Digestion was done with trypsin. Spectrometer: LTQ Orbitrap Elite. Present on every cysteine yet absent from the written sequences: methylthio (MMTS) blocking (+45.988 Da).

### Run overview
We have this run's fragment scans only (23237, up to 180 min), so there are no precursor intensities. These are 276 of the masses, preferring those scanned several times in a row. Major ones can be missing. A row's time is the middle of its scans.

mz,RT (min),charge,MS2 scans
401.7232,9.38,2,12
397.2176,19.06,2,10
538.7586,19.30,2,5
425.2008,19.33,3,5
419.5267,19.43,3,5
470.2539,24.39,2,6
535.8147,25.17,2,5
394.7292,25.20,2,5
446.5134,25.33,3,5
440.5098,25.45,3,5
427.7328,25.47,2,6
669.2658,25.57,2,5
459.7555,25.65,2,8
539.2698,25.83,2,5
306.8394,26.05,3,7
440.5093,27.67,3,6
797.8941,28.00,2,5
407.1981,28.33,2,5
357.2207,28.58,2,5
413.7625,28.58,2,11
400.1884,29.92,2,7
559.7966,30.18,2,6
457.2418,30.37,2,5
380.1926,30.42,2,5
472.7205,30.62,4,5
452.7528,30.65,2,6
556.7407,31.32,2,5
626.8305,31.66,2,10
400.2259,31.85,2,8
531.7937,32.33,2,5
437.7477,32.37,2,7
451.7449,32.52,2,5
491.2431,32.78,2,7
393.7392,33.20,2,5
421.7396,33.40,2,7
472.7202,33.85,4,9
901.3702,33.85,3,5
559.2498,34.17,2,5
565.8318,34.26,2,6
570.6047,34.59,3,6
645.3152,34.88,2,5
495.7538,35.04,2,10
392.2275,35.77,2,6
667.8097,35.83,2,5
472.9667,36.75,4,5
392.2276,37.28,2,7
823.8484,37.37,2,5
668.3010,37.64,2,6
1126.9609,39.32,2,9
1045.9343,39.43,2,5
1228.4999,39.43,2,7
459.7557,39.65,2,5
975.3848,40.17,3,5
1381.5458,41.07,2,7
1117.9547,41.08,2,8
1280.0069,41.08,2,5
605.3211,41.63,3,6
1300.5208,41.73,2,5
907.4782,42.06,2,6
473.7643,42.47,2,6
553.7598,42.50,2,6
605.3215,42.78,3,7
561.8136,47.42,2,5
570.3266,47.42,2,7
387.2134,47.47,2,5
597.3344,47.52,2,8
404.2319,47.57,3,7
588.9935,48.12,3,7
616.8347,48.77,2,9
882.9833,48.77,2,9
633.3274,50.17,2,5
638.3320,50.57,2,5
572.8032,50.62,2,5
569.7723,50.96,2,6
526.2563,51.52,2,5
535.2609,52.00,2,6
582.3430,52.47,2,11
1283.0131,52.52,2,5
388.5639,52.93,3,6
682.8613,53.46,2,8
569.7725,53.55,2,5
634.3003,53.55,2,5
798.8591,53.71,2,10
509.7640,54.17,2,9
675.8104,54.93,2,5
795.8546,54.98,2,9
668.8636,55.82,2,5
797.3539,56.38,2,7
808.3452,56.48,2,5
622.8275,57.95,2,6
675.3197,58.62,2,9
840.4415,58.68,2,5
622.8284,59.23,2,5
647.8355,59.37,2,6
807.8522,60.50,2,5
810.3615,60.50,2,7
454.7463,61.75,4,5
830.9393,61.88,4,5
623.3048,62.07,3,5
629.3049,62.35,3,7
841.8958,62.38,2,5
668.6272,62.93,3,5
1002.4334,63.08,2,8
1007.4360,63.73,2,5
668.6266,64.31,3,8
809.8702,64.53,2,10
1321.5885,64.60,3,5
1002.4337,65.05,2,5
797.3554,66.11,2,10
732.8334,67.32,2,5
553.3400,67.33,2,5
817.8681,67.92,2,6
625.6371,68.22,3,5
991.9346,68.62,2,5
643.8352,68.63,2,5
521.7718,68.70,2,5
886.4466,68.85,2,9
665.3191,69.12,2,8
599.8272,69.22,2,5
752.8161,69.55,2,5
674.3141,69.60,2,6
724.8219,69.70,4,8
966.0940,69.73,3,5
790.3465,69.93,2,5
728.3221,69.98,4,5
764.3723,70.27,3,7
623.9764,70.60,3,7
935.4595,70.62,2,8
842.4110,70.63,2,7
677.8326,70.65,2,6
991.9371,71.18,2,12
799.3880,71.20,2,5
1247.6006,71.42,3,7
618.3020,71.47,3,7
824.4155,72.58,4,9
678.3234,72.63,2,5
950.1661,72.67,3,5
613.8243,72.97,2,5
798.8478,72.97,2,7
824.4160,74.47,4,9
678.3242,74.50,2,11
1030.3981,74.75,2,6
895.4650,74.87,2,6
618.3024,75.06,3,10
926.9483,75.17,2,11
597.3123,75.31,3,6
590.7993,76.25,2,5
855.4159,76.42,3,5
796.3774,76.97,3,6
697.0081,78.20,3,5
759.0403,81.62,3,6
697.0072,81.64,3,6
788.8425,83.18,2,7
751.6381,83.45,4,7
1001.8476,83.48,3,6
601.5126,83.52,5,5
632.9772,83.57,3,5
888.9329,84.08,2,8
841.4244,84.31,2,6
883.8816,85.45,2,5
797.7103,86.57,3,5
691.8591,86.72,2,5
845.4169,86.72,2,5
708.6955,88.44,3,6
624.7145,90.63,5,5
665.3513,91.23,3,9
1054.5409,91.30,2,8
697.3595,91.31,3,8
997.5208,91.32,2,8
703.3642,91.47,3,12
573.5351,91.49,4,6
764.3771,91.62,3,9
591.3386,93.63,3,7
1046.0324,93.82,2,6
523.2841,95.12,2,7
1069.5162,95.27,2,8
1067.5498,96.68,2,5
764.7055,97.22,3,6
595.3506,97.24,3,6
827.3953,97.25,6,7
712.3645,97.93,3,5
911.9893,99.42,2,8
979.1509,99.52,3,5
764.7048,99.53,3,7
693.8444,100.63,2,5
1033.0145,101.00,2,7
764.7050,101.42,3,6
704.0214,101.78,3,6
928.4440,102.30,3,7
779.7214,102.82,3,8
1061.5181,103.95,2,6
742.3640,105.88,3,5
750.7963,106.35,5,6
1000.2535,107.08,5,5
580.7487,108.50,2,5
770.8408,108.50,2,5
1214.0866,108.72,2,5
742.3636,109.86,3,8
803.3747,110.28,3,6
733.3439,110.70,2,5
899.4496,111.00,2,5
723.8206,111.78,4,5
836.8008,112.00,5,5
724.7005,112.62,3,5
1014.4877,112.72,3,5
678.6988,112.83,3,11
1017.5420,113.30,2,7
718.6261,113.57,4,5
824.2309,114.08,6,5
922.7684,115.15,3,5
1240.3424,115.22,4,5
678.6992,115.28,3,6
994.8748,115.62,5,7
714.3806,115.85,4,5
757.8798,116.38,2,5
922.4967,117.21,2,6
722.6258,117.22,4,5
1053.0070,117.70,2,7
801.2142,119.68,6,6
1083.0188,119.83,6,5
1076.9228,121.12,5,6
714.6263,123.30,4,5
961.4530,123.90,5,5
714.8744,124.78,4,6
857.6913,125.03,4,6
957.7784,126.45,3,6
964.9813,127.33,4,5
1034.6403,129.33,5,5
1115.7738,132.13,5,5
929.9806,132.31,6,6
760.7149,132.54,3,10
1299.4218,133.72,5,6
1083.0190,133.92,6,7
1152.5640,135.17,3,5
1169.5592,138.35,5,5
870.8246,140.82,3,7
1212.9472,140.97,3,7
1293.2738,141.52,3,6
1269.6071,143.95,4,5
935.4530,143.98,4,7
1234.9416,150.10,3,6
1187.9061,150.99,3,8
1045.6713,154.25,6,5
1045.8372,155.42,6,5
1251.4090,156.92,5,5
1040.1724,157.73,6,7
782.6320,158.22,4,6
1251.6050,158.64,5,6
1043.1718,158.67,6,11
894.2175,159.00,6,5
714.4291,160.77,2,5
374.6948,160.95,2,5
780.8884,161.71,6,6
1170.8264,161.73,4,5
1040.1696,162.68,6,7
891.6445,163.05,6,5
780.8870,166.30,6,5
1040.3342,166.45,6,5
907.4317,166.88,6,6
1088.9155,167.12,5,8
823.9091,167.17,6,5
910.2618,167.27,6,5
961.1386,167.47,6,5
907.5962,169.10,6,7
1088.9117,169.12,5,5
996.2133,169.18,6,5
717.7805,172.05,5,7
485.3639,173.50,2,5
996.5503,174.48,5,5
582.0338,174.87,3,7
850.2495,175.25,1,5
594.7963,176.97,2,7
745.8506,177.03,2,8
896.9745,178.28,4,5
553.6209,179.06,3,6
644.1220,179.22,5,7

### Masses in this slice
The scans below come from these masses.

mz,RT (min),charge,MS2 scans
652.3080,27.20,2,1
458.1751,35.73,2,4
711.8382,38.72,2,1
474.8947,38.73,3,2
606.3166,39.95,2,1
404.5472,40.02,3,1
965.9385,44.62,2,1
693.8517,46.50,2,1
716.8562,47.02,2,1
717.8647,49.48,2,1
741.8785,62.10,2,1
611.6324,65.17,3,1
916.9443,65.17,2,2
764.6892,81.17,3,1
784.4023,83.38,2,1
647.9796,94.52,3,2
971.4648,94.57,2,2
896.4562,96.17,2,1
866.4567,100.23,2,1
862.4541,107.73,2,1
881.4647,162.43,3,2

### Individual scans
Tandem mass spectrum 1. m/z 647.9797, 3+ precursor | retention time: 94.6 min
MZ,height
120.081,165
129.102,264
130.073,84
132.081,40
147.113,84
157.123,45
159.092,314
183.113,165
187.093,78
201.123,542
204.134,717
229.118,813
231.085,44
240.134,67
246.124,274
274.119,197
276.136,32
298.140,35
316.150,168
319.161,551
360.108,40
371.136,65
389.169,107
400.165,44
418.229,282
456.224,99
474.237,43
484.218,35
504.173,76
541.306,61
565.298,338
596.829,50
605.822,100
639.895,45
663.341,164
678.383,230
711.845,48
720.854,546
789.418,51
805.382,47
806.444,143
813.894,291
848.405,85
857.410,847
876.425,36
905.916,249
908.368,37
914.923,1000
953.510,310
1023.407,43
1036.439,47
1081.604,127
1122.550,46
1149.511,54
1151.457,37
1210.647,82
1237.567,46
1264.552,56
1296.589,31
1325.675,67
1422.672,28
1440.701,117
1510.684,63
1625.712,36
Fragment ions: y15(2+) = 914.923, y14(2+) = 857.410, b2 = 229.118, y2 = 204.134, y3 = 319.161, y12(2+) = 720.854, a2 = 201.123, y5 = 565.298, immonium W = 159.092, y8 = 953.510, y13(2+) = 813.894, y4 = 418.229, internal SW-CO = 246.124, y1-H2O = 129.102, y15-H2O(2+) = 905.916, y6 = 678.383, internal SW = 274.119, b3 = 316.150, immonium F = 120.081, y11(2+) = 663.341, y7 = 806.444, y9 = 1081.604, y12 = 1440.701, y10(2+) = 605.822, y14-H2O(2+) = 848.405, y1 = 147.113, y10 = 1210.647, internal DSWD = 504.173, y11 = 1325.675, y9(2+) = 541.306, b10 = 1264.552, y7-NH3 = 789.418, y12-H2O(2+) = 711.845, y13-NH3(2+) = 805.382, b3-H2O = 298.140, b4-H2O = 484.218, internal FQ = 276.136
Proposed sequence: IDSWDDEKFQLFVDGK (prob. 99%)

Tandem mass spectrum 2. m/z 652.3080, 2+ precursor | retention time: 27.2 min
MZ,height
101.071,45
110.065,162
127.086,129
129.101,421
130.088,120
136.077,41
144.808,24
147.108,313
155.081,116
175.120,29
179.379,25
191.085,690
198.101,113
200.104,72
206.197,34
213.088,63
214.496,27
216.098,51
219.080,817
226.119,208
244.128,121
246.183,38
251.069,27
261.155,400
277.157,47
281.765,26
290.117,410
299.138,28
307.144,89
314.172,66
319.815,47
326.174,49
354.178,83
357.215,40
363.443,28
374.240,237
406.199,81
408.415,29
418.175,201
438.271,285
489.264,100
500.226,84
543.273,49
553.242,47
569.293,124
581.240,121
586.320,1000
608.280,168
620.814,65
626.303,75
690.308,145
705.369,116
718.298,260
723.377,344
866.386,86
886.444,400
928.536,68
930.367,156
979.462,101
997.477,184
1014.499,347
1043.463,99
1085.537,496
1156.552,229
Fragment ions: y5 = 586.320, b2 = 219.080, a2 = 191.085, y9 = 1085.537, y1-H2O = 129.101, b3 = 290.117, y7 = 886.444, y2 = 261.155, y8 = 1014.499, y6 = 723.377, b6 = 718.298, y3 = 374.240, b3-CH4SO = 226.119, b4 = 418.175, y8-NH3 = 997.477, y5-NH3 = 569.293, y2-NH3 = 244.128, b5 = 581.240, y1-NH3 = 130.088, y6-H2O = 705.369, b2-CH4SO = 155.081, b9-CH4SO = 979.462, y4 = 489.264, b9 = 1043.463, internal AQYH = 500.226, b4-CH4SO = 354.178, internal AQ = 200.104, internal PD = 213.088, y9(2+) = 543.273, a5 = 553.242, immonium Q = 101.071, immonium Y = 136.077, y3-NH3 = 357.215
Proposed sequence: M[Oxidation]AAQYHPDINK (prob. 99%)

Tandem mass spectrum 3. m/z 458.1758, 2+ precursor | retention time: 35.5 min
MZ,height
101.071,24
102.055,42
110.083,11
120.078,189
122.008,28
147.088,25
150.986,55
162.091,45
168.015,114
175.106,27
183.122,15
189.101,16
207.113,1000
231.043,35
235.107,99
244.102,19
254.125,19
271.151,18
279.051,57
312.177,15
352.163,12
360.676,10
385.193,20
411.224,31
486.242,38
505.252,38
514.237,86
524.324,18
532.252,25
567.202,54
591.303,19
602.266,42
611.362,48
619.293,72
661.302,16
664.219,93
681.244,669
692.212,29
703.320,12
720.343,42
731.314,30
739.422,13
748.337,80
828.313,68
Fragment ions: a2 = 207.113, y5 = 681.244, y1 = 168.015, b2 = 235.107, y5-NH3 = 664.219, internal NRNE = 514.237, b6 = 748.337, b5 = 619.293, y6 = 828.313, y4 = 567.202, a6 = 720.343, immonium E = 102.055, b5-NH3 = 602.266, b4 = 505.252, b6-NH3 = 731.314, internal NRN = 385.193, a5 = 591.303, internal NR = 271.151
Proposed sequence: SFNRNEC (prob. 99%)

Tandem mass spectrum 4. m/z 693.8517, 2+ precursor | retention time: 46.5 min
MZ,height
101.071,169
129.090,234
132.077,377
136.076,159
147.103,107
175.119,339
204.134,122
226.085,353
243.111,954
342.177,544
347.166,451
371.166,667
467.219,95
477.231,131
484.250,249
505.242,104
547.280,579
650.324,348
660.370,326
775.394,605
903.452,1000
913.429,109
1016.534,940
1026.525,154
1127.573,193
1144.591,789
Fragment ions: y8 = 903.452, b2 = 243.111, y9 = 1016.534, y10 = 1144.591, b3 = 371.166, y7 = 775.394, y5 = 547.280, y3 = 347.166, b2-NH3 = 226.085, y1 = 175.119, y6 = 660.370, b4 = 484.250, y10-NH3 = 1127.573, immonium Q = 101.071, b4-NH3 = 467.219
Proposed sequence: NQQLQDITVGDR (prob. 99%)

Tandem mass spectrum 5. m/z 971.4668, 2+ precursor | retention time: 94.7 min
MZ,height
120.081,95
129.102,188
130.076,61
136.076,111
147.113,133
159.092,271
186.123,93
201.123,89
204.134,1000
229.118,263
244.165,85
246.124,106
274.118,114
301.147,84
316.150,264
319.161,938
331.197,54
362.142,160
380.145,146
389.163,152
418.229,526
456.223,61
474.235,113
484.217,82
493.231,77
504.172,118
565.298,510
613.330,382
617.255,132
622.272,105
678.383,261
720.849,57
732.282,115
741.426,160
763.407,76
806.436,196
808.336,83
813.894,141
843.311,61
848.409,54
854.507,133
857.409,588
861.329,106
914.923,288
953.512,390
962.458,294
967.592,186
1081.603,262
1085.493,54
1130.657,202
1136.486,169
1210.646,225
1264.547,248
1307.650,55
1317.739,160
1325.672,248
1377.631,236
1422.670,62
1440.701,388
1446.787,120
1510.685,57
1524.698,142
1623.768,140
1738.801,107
Same neutral mass as scan 1, in a different charge state and at about the same time. The peaks in common include scan 1's y9, y10, y11, y12, y12(2+), y13(2+), y14(2+) and y15(2+).
Fragment ions: y2 = 204.134, y3 = 319.161, y14(2+) = 857.409, y4 = 418.229, y5 = 565.298, y8 = 953.512, y12 = 1440.701, parent-H2O(2+) = 962.458, y15(2+) = 914.923, immonium W = 159.092, b3 = 316.150, b2 = 229.118, y9 = 1081.603, y6 = 678.383, y11 = 1325.672, b10 = 1264.547, b11 = 1377.631, y10 = 1210.646, y7 = 806.436, y1-H2O = 129.102, b9 = 1136.486, b12 = 1524.698, y13(2+) = 813.894, b13 = 1623.768, y1 = 147.113, b5 = 617.255, internal DSWD = 504.172, b6 = 732.282, internal SW = 274.118, b14 = 1738.801, internal SW-CO = 246.124, b7 = 861.329, immonium F = 120.081, y2-H2O = 186.123, a2 = 201.123, y3-H2O = 301.147, b4-H2O = 484.217, b7-H2O = 843.311, y12(2+) = 720.849, y14-H2O(2+) = 848.409
Proposed sequence: IDSWDDEKFQLFVDGK (prob. 99%)

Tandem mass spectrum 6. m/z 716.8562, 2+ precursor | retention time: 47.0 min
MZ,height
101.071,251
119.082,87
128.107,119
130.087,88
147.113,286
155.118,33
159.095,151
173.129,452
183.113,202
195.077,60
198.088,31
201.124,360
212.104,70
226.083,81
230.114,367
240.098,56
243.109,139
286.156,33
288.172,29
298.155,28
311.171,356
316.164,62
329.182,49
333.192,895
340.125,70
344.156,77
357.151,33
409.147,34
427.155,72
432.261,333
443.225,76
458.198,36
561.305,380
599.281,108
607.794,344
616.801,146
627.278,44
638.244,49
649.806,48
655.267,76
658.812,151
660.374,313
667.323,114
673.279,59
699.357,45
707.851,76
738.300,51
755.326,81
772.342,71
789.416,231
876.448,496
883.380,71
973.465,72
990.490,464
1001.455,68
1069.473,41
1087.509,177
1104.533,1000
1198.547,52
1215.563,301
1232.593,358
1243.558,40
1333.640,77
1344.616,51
Fragment ions: y9 = 1104.533, y2 = 333.192, y7 = 876.448, y8 = 990.490, a2 = 173.129, y4 = 561.305, internal TQ = 230.114, b2 = 201.124, y10 = 1232.593, b3-H2O = 311.171, y10-H2O(2+) = 607.794, y3 = 432.261, y5 = 660.374, y10-NH3 = 1215.563, y1 = 147.113, immonium Q = 101.071, y6 = 789.416, b2-H2O = 183.113, y9-NH3 = 1087.509, y11-NH3(2+) = 658.812, y10(2+) = 616.801, internal QN = 243.109, y11(2+) = 667.323, y1-NH3 = 130.087, b7-H2O = 755.326, internal TQN = 344.156, y11 = 1333.640, b4 = 443.225, parent-H2O(2+) = 707.851, y8-NH3 = 973.465, internal TQ-H2O = 212.104, b9 = 1001.455, y2-NH3 = 316.164, b3 = 329.182, b6-NH3 = 627.278, internal TQNN = 458.198, internal VW = 286.156, internal QNN = 357.151
Proposed sequence: VTQNNSEVEVWK (prob. 99%)

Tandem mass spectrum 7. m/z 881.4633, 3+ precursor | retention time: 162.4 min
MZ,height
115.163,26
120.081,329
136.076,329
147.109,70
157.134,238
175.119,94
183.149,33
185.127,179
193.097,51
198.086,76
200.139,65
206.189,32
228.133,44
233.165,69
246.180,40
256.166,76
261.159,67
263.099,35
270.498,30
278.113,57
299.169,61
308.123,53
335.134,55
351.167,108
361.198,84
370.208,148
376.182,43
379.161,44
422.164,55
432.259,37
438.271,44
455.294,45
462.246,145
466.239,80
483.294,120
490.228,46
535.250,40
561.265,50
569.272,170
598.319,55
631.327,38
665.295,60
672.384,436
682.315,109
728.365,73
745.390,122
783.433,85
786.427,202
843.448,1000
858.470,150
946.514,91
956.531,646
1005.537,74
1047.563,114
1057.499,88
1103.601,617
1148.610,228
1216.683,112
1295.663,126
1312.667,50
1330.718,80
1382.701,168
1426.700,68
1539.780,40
Fragment ions: y7 = 843.448, y8 = 956.531, y9 = 1103.601, y5 = 672.384, immonium F = 120.081, immonium Y = 136.076, a2 = 157.134, y6 = 786.427, b2 = 185.127, b8 = 858.470, b4 = 370.208, y3 = 462.246, b7 = 745.390, b5 = 483.294, y10 = 1216.683, y1 = 175.119, y2 = 361.198, y11 = 1330.718, b3 = 256.166, b9 = 1005.537, b7-NH3 = 728.365, internal FI-CO = 233.165, b13 = 1426.700, internal FI = 261.159, internal NI-CO = 200.139, internal IAN = 299.169, internal YN = 278.113, b6 = 598.319, internal SGYN = 422.164, internal GYN = 335.134, internal SGY = 308.123, b12 = 1312.667, internal NIDF = 490.228, a5 = 455.294, internal NI = 228.133, b14 = 1539.780
Proposed sequence: AIANIDFIFSGYNLFLGNPITWR (prob. 99%)

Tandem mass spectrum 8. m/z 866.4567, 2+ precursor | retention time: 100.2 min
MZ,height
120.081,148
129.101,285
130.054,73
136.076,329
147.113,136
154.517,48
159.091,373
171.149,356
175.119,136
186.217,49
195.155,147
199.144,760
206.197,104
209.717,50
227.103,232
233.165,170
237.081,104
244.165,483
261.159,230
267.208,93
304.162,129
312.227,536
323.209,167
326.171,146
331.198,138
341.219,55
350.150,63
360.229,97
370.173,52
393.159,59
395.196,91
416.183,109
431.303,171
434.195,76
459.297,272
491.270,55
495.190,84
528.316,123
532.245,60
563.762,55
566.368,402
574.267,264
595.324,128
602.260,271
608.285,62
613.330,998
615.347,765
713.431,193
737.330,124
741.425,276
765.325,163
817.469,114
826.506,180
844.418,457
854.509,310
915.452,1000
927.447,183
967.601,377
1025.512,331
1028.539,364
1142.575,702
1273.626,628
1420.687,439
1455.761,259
Fragment ions: y8 = 915.452, y5 = 615.347, b2 = 199.144, y10 = 1142.575, y11 = 1273.626, b3 = 312.227, y7 = 844.418, y12 = 1420.687, y9 = 1028.539, a2 = 171.149, b4 = 459.297, internal LF = 261.159, a4 = 431.303, internal LF-CO = 233.165, immonium F = 120.081, y1 = 175.119, y2 = 304.162, b7 = 817.469, internal VLF = 360.229, internal FMN = 393.159, internal VLFM = 491.270
Proposed sequence: VVLFMNLANDPTIER (prob. 99%)

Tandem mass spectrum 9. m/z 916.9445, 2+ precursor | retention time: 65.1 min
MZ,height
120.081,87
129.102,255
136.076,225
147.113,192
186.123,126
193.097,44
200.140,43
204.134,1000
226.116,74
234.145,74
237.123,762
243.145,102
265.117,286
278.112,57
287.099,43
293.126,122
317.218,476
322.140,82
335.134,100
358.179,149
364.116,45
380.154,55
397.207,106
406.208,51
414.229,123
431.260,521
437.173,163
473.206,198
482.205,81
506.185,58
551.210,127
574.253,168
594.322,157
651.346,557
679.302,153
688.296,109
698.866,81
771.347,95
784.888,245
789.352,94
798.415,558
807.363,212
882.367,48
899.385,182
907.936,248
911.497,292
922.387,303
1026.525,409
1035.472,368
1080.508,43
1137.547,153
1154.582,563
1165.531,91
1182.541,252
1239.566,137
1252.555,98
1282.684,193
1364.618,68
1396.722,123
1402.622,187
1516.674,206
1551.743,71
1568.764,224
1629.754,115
Fragment ions: y2 = 204.134, y10 = 1154.582, y7 = 798.415, y6 = 651.346, y4 = 431.260, y3 = 317.218, y9 = 1026.525, b9 = 1035.472, b8 = 922.387, y8 = 911.497, y1-H2O = 129.102, b10 = 1182.541, parent-H2O(2+) = 907.936, immonium Y = 136.076, b7 = 807.363, b13 = 1516.674, y11 = 1282.684, y1 = 147.113, b12 = 1402.622, y5 = 594.322, b6 = 679.302, y10-NH3 = 1137.547, b11 = 1239.566, b5 = 551.210, y2-H2O = 186.123, y12 = 1396.722, y4-NH3 = 414.229, b14 = 1629.754, internal NK = 243.145, internal GYN = 335.134, b7-H2O = 789.352, immonium F = 120.081, b3 = 322.140, y12(2+) = 698.866, internal FGYN = 482.205, internal YN = 278.112
Proposed sequence: SYADNKQDIFGYNIGK (prob. 99%)

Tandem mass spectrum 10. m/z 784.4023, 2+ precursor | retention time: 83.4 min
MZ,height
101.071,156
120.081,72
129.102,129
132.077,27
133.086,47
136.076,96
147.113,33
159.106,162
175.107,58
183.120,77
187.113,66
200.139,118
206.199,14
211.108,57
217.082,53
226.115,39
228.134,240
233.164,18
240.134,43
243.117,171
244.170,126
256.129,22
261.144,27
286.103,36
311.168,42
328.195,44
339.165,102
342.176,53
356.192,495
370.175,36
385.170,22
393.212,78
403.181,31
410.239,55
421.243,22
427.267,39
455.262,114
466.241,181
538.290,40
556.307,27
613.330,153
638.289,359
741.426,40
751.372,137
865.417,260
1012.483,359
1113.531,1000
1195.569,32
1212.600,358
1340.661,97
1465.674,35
Fragment ions: y10 = 1113.531, b3 = 356.192, y6 = 638.289, y9 = 1012.483, y11 = 1212.600, y8 = 865.417, b2 = 228.134, y4 = 466.241, immonium Q = 101.071, y7 = 751.372, a2 = 200.139, b4 = 455.262, b3-NH3 = 339.165, y12 = 1340.661, immonium F = 120.081, b2-NH3 = 211.108, internal NQV = 342.176, a3 = 328.195, a4 = 427.267, y11-NH3 = 1195.569, b5 = 556.307
Proposed sequence: LNQVTFNIGDGSFR (prob. 90%)

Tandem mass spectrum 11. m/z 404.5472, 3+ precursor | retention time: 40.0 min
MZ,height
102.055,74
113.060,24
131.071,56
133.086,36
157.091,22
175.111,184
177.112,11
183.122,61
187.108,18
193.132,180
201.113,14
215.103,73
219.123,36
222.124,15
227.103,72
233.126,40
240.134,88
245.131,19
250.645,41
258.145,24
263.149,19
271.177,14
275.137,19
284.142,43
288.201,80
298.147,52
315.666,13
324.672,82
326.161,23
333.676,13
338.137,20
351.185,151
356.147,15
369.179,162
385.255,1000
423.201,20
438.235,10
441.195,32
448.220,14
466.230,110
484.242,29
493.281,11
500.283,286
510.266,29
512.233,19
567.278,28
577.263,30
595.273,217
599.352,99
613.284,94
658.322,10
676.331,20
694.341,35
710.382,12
Fragment ions: y3 = 385.255, y4 = 500.283, b5-H2O = 595.273, y3(2+) = 193.132, b3-H2O = 369.179, b4-H2O = 466.230, y5 = 599.352, b5 = 613.284, b2-H2O = 240.134, y2 = 288.201, a1 = 102.055, internal VD = 215.103, internal EP = 227.103, y4(2+) = 250.645, b6-H2O = 694.341, internal PEVD = 441.195, b4 = 484.242, b2 = 258.145, internal EPE-H2O = 338.137, internal VD-CO = 187.108, internal EPE = 356.147, y2-NH3 = 271.177, y6-H2O = 710.382
Proposed sequence: EKEPEVDPLR (prob. 99%)

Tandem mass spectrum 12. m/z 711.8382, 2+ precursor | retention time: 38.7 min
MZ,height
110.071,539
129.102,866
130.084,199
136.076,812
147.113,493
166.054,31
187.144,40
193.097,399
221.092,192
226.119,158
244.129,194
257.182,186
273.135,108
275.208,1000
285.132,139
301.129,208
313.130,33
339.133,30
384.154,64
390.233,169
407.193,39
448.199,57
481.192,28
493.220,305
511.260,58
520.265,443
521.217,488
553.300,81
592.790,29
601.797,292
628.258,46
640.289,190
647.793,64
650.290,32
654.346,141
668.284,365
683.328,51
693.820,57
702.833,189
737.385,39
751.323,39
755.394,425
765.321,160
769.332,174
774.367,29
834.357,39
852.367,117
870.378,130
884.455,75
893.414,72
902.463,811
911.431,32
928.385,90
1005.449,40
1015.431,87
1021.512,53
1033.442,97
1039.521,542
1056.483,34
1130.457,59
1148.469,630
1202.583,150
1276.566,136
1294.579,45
Fragment ions: y2 = 275.208, y1-H2O = 129.102, immonium Y = 136.076, y7 = 902.463, b9 = 1148.469, y8 = 1039.521, immonium H = 110.071, y1 = 147.113, b4 = 521.217, y8(2+) = 520.265, y6 = 755.394, a2 = 193.097, b5 = 668.284, a4 = 493.220, y9(2+) = 601.797, internal YH = 301.129, internal DK = 244.129, b2 = 221.092, a5 = 640.289, parent-H2O(2+) = 702.833, b6 = 769.332, y3 = 390.233, y9 = 1202.583, y5 = 654.346, b10 = 1276.566, b7 = 870.378, b7-H2O = 852.367, internal YH-CO = 273.135, b8 = 1033.442, b8-H2O = 1015.431, y4 = 553.300, y7-H2O = 884.455, b3 = 384.154, b9-H2O = 1130.457, y8-H2O(2+) = 511.260, internal YHF = 448.199, y8-H2O = 1021.512, y10(2+) = 683.328, a8 = 1005.449, internal YDK = 407.193, b6-H2O = 751.323, y6-H2O = 737.385, y9-H2O(2+) = 592.790, internal TTYD = 481.192
Proposed sequence: GYYHFTTYDKK (prob. 99%)

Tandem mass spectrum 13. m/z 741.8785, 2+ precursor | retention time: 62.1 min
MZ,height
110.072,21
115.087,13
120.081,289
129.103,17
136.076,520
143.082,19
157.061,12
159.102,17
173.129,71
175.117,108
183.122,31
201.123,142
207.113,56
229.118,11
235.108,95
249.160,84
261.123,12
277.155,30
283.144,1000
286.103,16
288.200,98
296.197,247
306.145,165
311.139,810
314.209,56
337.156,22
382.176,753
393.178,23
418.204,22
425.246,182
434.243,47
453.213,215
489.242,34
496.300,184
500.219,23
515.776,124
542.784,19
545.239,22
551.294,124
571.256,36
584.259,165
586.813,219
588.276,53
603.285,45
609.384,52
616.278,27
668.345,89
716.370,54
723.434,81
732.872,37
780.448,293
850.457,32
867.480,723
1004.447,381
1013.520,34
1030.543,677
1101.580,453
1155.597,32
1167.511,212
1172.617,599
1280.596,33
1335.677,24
Fragment ions: a2 = 283.144, b2 = 311.139, b3 = 382.176, y8 = 867.480, y9 = 1030.543, y11 = 1172.617, immonium Y = 136.076, y10 = 1101.580, y7 = 780.448, immonium F = 120.081, y11(2+) = 586.813, b4 = 453.213, y4 = 496.300, internal YAA = 306.145, y9(2+) = 515.776, y10(2+) = 551.294, y1 = 175.117, y2 = 288.200, internal YA = 235.108, y12(2+) = 668.345, internal YA-CO = 207.113, y5 = 609.384, y8(2+) = 434.243, parent-H2O(2+) = 732.872, y9-NH3 = 1013.520, y11-NH3 = 1155.597, y8-NH3 = 850.457, b5 = 616.278, y12 = 1335.677, internal AAYS = 393.178, immonium H = 110.072, internal AA = 143.082, y10-NH3(2+) = 542.784, internal AA-CO = 115.087
Proposed sequence: FYAAYSGNIAHLR (prob. 99%)

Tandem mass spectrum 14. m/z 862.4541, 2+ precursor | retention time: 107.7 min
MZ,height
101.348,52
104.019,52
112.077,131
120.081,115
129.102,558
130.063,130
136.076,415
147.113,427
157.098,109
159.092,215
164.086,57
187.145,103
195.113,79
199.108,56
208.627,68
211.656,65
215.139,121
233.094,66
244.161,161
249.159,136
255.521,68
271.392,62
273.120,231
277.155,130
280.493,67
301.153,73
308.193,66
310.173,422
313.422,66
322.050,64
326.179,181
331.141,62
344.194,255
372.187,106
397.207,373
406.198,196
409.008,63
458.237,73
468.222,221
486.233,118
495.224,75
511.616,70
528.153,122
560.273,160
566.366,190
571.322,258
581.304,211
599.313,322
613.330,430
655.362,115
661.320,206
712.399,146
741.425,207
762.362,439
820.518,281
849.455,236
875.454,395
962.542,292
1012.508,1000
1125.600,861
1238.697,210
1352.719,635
Fragment ions: y8 = 1012.508, y9 = 1125.600, y12 = 1352.719, a2 = 129.102, y6 = 762.362, y1 = 147.113, y2 = 310.173, immonium Y = 136.076, y7 = 875.454, y3 = 397.207, b8 = 599.313, b11 = 962.542, a8 = 571.322, a5 = 344.194, b10 = 849.455, internal GSGA = 273.120, b7-H2O = 468.222, b8-H2O = 581.304, y10 = 1238.697, y5 = 661.320, y4 = 560.273, b9 = 712.399, internal LT = 215.139, b7 = 486.233, b2 = 157.098, b5 = 372.187, internal LT-CO = 187.145, b4 = 301.153, a7 = 458.237
Proposed sequence: VGSGAGGIIHLTTYSYK (prob. 99%)

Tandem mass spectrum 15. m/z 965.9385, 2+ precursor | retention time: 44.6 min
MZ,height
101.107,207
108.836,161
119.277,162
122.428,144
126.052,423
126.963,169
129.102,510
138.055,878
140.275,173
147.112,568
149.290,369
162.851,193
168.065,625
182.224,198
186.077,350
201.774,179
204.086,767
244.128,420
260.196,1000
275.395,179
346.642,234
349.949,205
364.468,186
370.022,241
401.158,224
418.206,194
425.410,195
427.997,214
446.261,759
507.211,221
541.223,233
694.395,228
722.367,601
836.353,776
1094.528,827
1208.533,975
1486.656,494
Fragment ions: y2 = 260.196, y9 = 1094.528, b7 = 836.353, y4 = 446.261, y6 = 722.367, y1 = 147.112, y1-H2O = 129.102, y12 = 1486.656, b2 = 244.128, b5-NH3 = 541.223, a1 = 101.107
Proposed sequence: KDEANYDKEDFEGELK as its M+1 isotope (prob. 90%)

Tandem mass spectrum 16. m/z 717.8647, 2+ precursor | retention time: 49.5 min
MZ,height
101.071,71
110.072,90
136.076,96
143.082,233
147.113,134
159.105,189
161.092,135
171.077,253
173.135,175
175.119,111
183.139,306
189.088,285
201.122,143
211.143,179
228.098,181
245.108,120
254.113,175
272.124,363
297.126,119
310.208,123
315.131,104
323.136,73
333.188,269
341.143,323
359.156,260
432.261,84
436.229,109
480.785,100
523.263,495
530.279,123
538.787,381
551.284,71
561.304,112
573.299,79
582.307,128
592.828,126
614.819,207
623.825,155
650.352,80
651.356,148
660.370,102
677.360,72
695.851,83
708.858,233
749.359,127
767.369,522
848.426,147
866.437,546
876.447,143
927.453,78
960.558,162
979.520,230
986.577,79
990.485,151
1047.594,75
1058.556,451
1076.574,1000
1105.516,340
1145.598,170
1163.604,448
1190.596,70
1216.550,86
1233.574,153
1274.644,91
Fragment ions: y9 = 1105.516, y2 = 333.188, y10 = 1233.574, y8 = 990.485, y7 = 876.447, b2 = 201.122, y1 = 147.113, y4 = 561.304, y5 = 660.370, y10-NH3 = 1216.550, y3 = 432.261, immonium Q = 101.071
Proposed sequence: VTQN[Deamidated]NSEVEVWK as its M+1 isotope (prob. 90%)

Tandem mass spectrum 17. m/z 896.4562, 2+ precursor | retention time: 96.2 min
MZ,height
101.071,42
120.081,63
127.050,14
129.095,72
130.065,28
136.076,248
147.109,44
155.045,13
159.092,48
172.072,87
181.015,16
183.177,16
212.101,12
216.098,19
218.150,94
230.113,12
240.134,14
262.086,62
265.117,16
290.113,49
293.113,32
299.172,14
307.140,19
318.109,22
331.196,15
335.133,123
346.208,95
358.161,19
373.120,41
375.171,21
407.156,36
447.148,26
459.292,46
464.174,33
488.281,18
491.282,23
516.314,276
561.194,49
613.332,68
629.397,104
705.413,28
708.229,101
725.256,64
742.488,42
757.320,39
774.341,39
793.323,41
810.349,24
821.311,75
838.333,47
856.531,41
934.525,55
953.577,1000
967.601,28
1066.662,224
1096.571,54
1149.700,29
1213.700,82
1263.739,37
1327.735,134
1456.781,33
Fragment ions: y9 = 953.577, y5 = 516.314, immonium Y = 136.076, y10 = 1066.662, y12 = 1327.735, b3 = 335.133, y6 = 629.397, b6-NH3 = 708.229, y3 = 346.208, y2 = 218.150, b2 = 172.072, y11 = 1213.700, b7-NH3 = 821.311, b6 = 725.256, internal NM[Oxidation] = 262.086, b5-NH3 = 561.194, b7 = 838.333, y4 = 459.292, immonium Q = 101.071, y7 = 742.488, y8 = 856.531, b7-CH4SO = 774.341, y12-CH4SO = 1263.739, internal NYE = 407.156, y13 = 1456.781, b4 = 464.174, internal YE = 293.113, y11-CH4SO = 1149.700, b4-NH3 = 447.148, a7 = 810.349, b3-NH3 = 318.109, internal NM[Oxidation]L = 375.171, a3 = 307.140, internal YE-CO = 265.117, internal GLQ = 299.172, b2-NH3 = 155.045, internal PN = 212.101
Proposed sequence: GNYENM[Oxidation]LPNLLGLQAK as its M+1 isotope (prob. 50%); GNYENM[Oxidation]LPNLLGIQAK as its M+1 isotope (prob. 50%)
Leucine and isoleucine cannot be told apart here.

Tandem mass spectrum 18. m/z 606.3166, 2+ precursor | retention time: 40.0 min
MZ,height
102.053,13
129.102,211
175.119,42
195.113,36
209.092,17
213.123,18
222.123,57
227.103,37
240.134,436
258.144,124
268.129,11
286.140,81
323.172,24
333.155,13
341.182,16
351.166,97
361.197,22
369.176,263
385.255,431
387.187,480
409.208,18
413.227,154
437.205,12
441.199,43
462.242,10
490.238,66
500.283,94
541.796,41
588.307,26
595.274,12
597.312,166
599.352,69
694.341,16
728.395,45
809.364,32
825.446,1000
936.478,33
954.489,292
Same neutral mass as scan 11, in a different charge state and at about the same time. The peaks in common include that scan's b2, y3, y4 and y5.
Fragment ions: y7 = 825.446, b3 = 387.187, b2-H2O = 240.134, y3 = 385.255, y8 = 954.489, b3-H2O = 369.176, parent-H2O(2+) = 597.312, y7(2+) = 413.227, b2 = 258.144, y4 = 500.283, y5 = 599.352, y6 = 728.395, internal PEVD = 441.199, y1 = 175.119, y9(2+) = 541.796, internal EP = 227.103, y8-H2O = 936.478, b7-H2O = 809.364, internal EP-H2O = 209.092, b6-H2O = 694.341, b5-H2O = 595.274
Proposed sequence: EKEPEVDPLR (prob. 99%)

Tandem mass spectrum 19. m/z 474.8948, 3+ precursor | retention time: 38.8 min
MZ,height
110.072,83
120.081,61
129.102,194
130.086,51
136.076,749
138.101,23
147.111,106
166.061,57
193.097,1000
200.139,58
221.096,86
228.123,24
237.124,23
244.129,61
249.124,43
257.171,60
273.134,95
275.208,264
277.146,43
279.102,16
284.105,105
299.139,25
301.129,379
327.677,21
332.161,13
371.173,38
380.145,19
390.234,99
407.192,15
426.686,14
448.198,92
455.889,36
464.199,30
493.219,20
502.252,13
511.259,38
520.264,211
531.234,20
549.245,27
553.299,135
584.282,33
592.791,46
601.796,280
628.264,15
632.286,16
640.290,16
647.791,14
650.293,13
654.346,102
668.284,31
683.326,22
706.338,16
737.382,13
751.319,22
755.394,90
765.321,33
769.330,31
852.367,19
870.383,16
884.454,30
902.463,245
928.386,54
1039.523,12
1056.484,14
Same neutral mass as scan 12, in a different charge state and at about the same time. Recurring here: that scan's y4, y5, y6, y7, y8, y8(2+), y9(2+) and y10(2+).
Fragment ions: a2 = 193.097, immonium Y = 136.076, internal YH = 301.129, y9(2+) = 601.796, y2 = 275.208, y7 = 902.463, y8(2+) = 520.264, y1-H2O = 129.102, y4 = 553.299, y1 = 147.111, y5 = 654.346, y3 = 390.234, internal YH-CO = 273.134, internal YHF = 448.198, y6 = 755.394, immonium H = 110.072, immonium F = 120.081, internal DK = 244.129, y1-NH3 = 130.086, y9-H2O(2+) = 592.791, internal FT = 249.124, y8-H2O(2+) = 511.259, y10(3+) = 455.889, b5 = 668.284, b6 = 769.330, y7-H2O = 884.454, internal YHFT = 549.245, y10(2+) = 683.326, b6-H2O = 751.319, y5(2+) = 327.677, internal TYD = 380.145, b7-H2O = 852.367, b7 = 870.383, a5 = 640.290, internal YDK = 407.192, b7-H2O(2+) = 426.686, y6-H2O = 737.382, y8 = 1039.523
Proposed sequence: GYYHFTTYDKK (prob. 99%)

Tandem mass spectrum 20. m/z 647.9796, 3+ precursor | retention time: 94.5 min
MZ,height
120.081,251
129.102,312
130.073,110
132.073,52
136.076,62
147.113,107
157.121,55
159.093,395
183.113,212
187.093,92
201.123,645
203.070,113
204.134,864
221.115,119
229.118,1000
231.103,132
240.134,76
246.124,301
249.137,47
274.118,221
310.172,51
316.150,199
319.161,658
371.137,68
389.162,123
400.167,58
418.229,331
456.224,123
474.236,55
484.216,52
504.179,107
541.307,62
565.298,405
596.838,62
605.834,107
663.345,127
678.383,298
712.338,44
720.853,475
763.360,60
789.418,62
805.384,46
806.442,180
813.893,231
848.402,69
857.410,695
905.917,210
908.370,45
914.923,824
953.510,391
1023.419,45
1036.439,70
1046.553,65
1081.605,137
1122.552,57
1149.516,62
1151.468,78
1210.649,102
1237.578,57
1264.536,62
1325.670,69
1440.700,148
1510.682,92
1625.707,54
The same precursor as scan 1 and at about the same time. The peaks in common include that scan's y10, y11, y11(2+), y12, y12(2+), y13(2+), y14(2+) and y15(2+).
Fragment ions: b2 = 229.118, y2 = 204.134, y15(2+) = 914.923, y14(2+) = 857.410, y3 = 319.161, a2 = 201.123, y12(2+) = 720.853, y5 = 565.298, immonium W = 159.093, y8 = 953.510, y4 = 418.229, y1-H2O = 129.102, internal SW-CO = 246.124, y6 = 678.383, immonium F = 120.081, y13(2+) = 813.893, internal SW = 274.118, y15-H2O(2+) = 905.917, b3 = 316.150, y7 = 806.442, y12 = 1440.700, y9 = 1081.605, y11(2+) = 663.345, y1 = 147.113, y10 = 1210.649, y11 = 1325.670, y14-H2O(2+) = 848.402, y7-NH3 = 789.418, y9(2+) = 541.307, b4-H2O = 484.216, y13-NH3(2+) = 805.384, y12-NH3(2+) = 712.338
Proposed sequence: IDSWDDEKFQLFVDGK (prob. 99%)

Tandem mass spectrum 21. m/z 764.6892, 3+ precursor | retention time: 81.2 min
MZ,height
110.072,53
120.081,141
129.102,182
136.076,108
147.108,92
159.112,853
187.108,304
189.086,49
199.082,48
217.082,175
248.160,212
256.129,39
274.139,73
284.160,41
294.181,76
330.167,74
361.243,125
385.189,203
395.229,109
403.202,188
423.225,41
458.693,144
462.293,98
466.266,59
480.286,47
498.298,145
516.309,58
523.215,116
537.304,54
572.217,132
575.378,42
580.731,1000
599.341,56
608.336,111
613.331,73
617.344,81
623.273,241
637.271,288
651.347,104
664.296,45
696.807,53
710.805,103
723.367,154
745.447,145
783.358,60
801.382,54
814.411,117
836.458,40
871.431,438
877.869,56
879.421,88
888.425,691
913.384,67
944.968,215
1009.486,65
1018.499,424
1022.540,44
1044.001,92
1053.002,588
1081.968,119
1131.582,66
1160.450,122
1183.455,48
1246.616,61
Fragment ions: b10(2+) = 580.731, y8 = 871.431, y9 = 1018.499, b11(2+) = 637.271, y2 = 248.160, y1-H2O = 129.102, b8(2+) = 458.693, immonium F = 120.081, b10-NH3(2+) = 572.217, b10 = 1160.450, y19(2+) = 1081.968, y7 = 814.411, b9(2+) = 523.215, y3 = 395.229, immonium Y = 136.076, y6 = 651.347, b12(2+) = 710.805, b16(2+) = 913.384, y10 = 1131.582, y11 = 1246.616, y4 = 466.266, b15(2+) = 877.869, y5 = 537.304, immonium H = 110.072, b6 = 664.296
Proposed sequence: KGDDFTHDEDIFGYNAAFTK as its M+1 isotope (prob. 90%)

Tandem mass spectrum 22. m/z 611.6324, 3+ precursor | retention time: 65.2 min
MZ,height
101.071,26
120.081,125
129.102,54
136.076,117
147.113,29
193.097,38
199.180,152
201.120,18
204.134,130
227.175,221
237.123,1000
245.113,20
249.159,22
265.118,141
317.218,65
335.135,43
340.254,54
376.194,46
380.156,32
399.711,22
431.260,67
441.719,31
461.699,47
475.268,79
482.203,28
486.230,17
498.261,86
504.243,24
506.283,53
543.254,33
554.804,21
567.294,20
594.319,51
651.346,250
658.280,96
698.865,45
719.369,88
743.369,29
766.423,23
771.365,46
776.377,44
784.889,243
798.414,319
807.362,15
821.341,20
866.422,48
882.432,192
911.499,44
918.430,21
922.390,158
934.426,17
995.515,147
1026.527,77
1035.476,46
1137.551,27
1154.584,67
Same neutral mass as scan 9, in a different charge state and at about the same time. Shared peaks include scan 9's y4, y5, y6, y7, y8, y9, y10 and y12(2+).
Fragment ions: y7 = 798.414, y6 = 651.346, b8 = 922.390, y2 = 204.134, immonium F = 120.081, immonium Y = 136.076, y9 = 1026.527, y10 = 1154.584, y4 = 431.260, y3 = 317.218, y1-H2O = 129.102, y5 = 594.319, b8(2+) = 461.699, b9 = 1035.476, y12(2+) = 698.865, y8 = 911.499, internal GYN = 335.135, y1 = 147.113, internal FGYN = 482.203, y10-NH3 = 1137.551, immonium Q = 101.071, internal QDIF = 504.243, y7(2+) = 399.711, internal DNKQ = 486.230, b7 = 807.362
Proposed sequence: SYADNKQDIFGYNIGK (prob. 99%)

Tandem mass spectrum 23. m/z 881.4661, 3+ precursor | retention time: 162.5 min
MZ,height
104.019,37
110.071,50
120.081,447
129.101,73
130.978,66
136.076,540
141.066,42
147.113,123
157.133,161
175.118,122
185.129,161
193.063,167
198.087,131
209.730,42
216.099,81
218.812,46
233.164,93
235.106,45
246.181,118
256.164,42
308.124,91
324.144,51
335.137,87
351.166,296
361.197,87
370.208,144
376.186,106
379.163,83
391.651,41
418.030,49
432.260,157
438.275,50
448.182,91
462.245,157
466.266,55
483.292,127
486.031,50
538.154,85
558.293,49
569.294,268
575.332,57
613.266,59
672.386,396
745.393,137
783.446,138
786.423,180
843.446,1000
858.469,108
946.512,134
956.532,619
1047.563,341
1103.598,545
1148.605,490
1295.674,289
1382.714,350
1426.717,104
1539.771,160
Same precursor as scan 7 and at about the same time. The peaks in common include scan 7's y1, y2, y3, y5, y6, y7, y8 and y9.
Fragment ions: y7 = 843.446, y8 = 956.532, y9 = 1103.598, immonium Y = 136.076, immonium F = 120.081, y5 = 672.386, y6 = 786.423, a2 = 157.133, b2 = 185.129, b14 = 1539.771, y3 = 462.245, b4 = 370.208, b7 = 745.393, b5 = 483.292, y1 = 175.118, b8 = 858.469, internal IDF = 376.186, b13 = 1426.717, internal SGY = 308.124, internal GYN = 335.137, y2 = 361.197, y4 = 575.332, b5-NH3 = 466.266, y4-NH3 = 558.293, internal FS = 235.106, b3 = 256.164
Proposed sequence: AIANIDFIFSGYNLFLGNPITWR (prob. 99%)

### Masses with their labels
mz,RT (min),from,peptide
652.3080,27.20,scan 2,M[Oxidation]AAQYHPDINK
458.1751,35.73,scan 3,SFNRNEC
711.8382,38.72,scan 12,GYYHFTTYDKK
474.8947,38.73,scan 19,GYYHFTTYDKK
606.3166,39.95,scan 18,EKEPEVDPLR
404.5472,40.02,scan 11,EKEPEVDPLR
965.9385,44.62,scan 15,KDEANYDKEDFEGELK as its M+1 isotope
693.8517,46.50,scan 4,NQQLQDITVGDR
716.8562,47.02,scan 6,VTQNNSEVEVWK
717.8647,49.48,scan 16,VTQN[Deamidated]NSEVEVWK as its M+1 isotope
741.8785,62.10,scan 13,FYAAYSGNIAHLR
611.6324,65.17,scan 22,SYADNKQDIFGYNIGK
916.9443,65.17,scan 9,SYADNKQDIFGYNIGK
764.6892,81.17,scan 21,KGDDFTHDEDIFGYNAAFTK as its M+1 isotope
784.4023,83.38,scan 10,LNQVTFNIGDGSFR
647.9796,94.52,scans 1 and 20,IDSWDDEKFQLFVDGK
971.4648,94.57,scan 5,IDSWDDEKFQLFVDGK
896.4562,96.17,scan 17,GNYENM[Oxidation]LPNLLGLQAK as its M+1 isotope (I or L uncertain)
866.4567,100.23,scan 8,VVLFMNLANDPTIER
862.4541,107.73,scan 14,VGSGAGGIIHLTTYSYK
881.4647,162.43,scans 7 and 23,AIANIDFIFSGYNLFLGNPITWR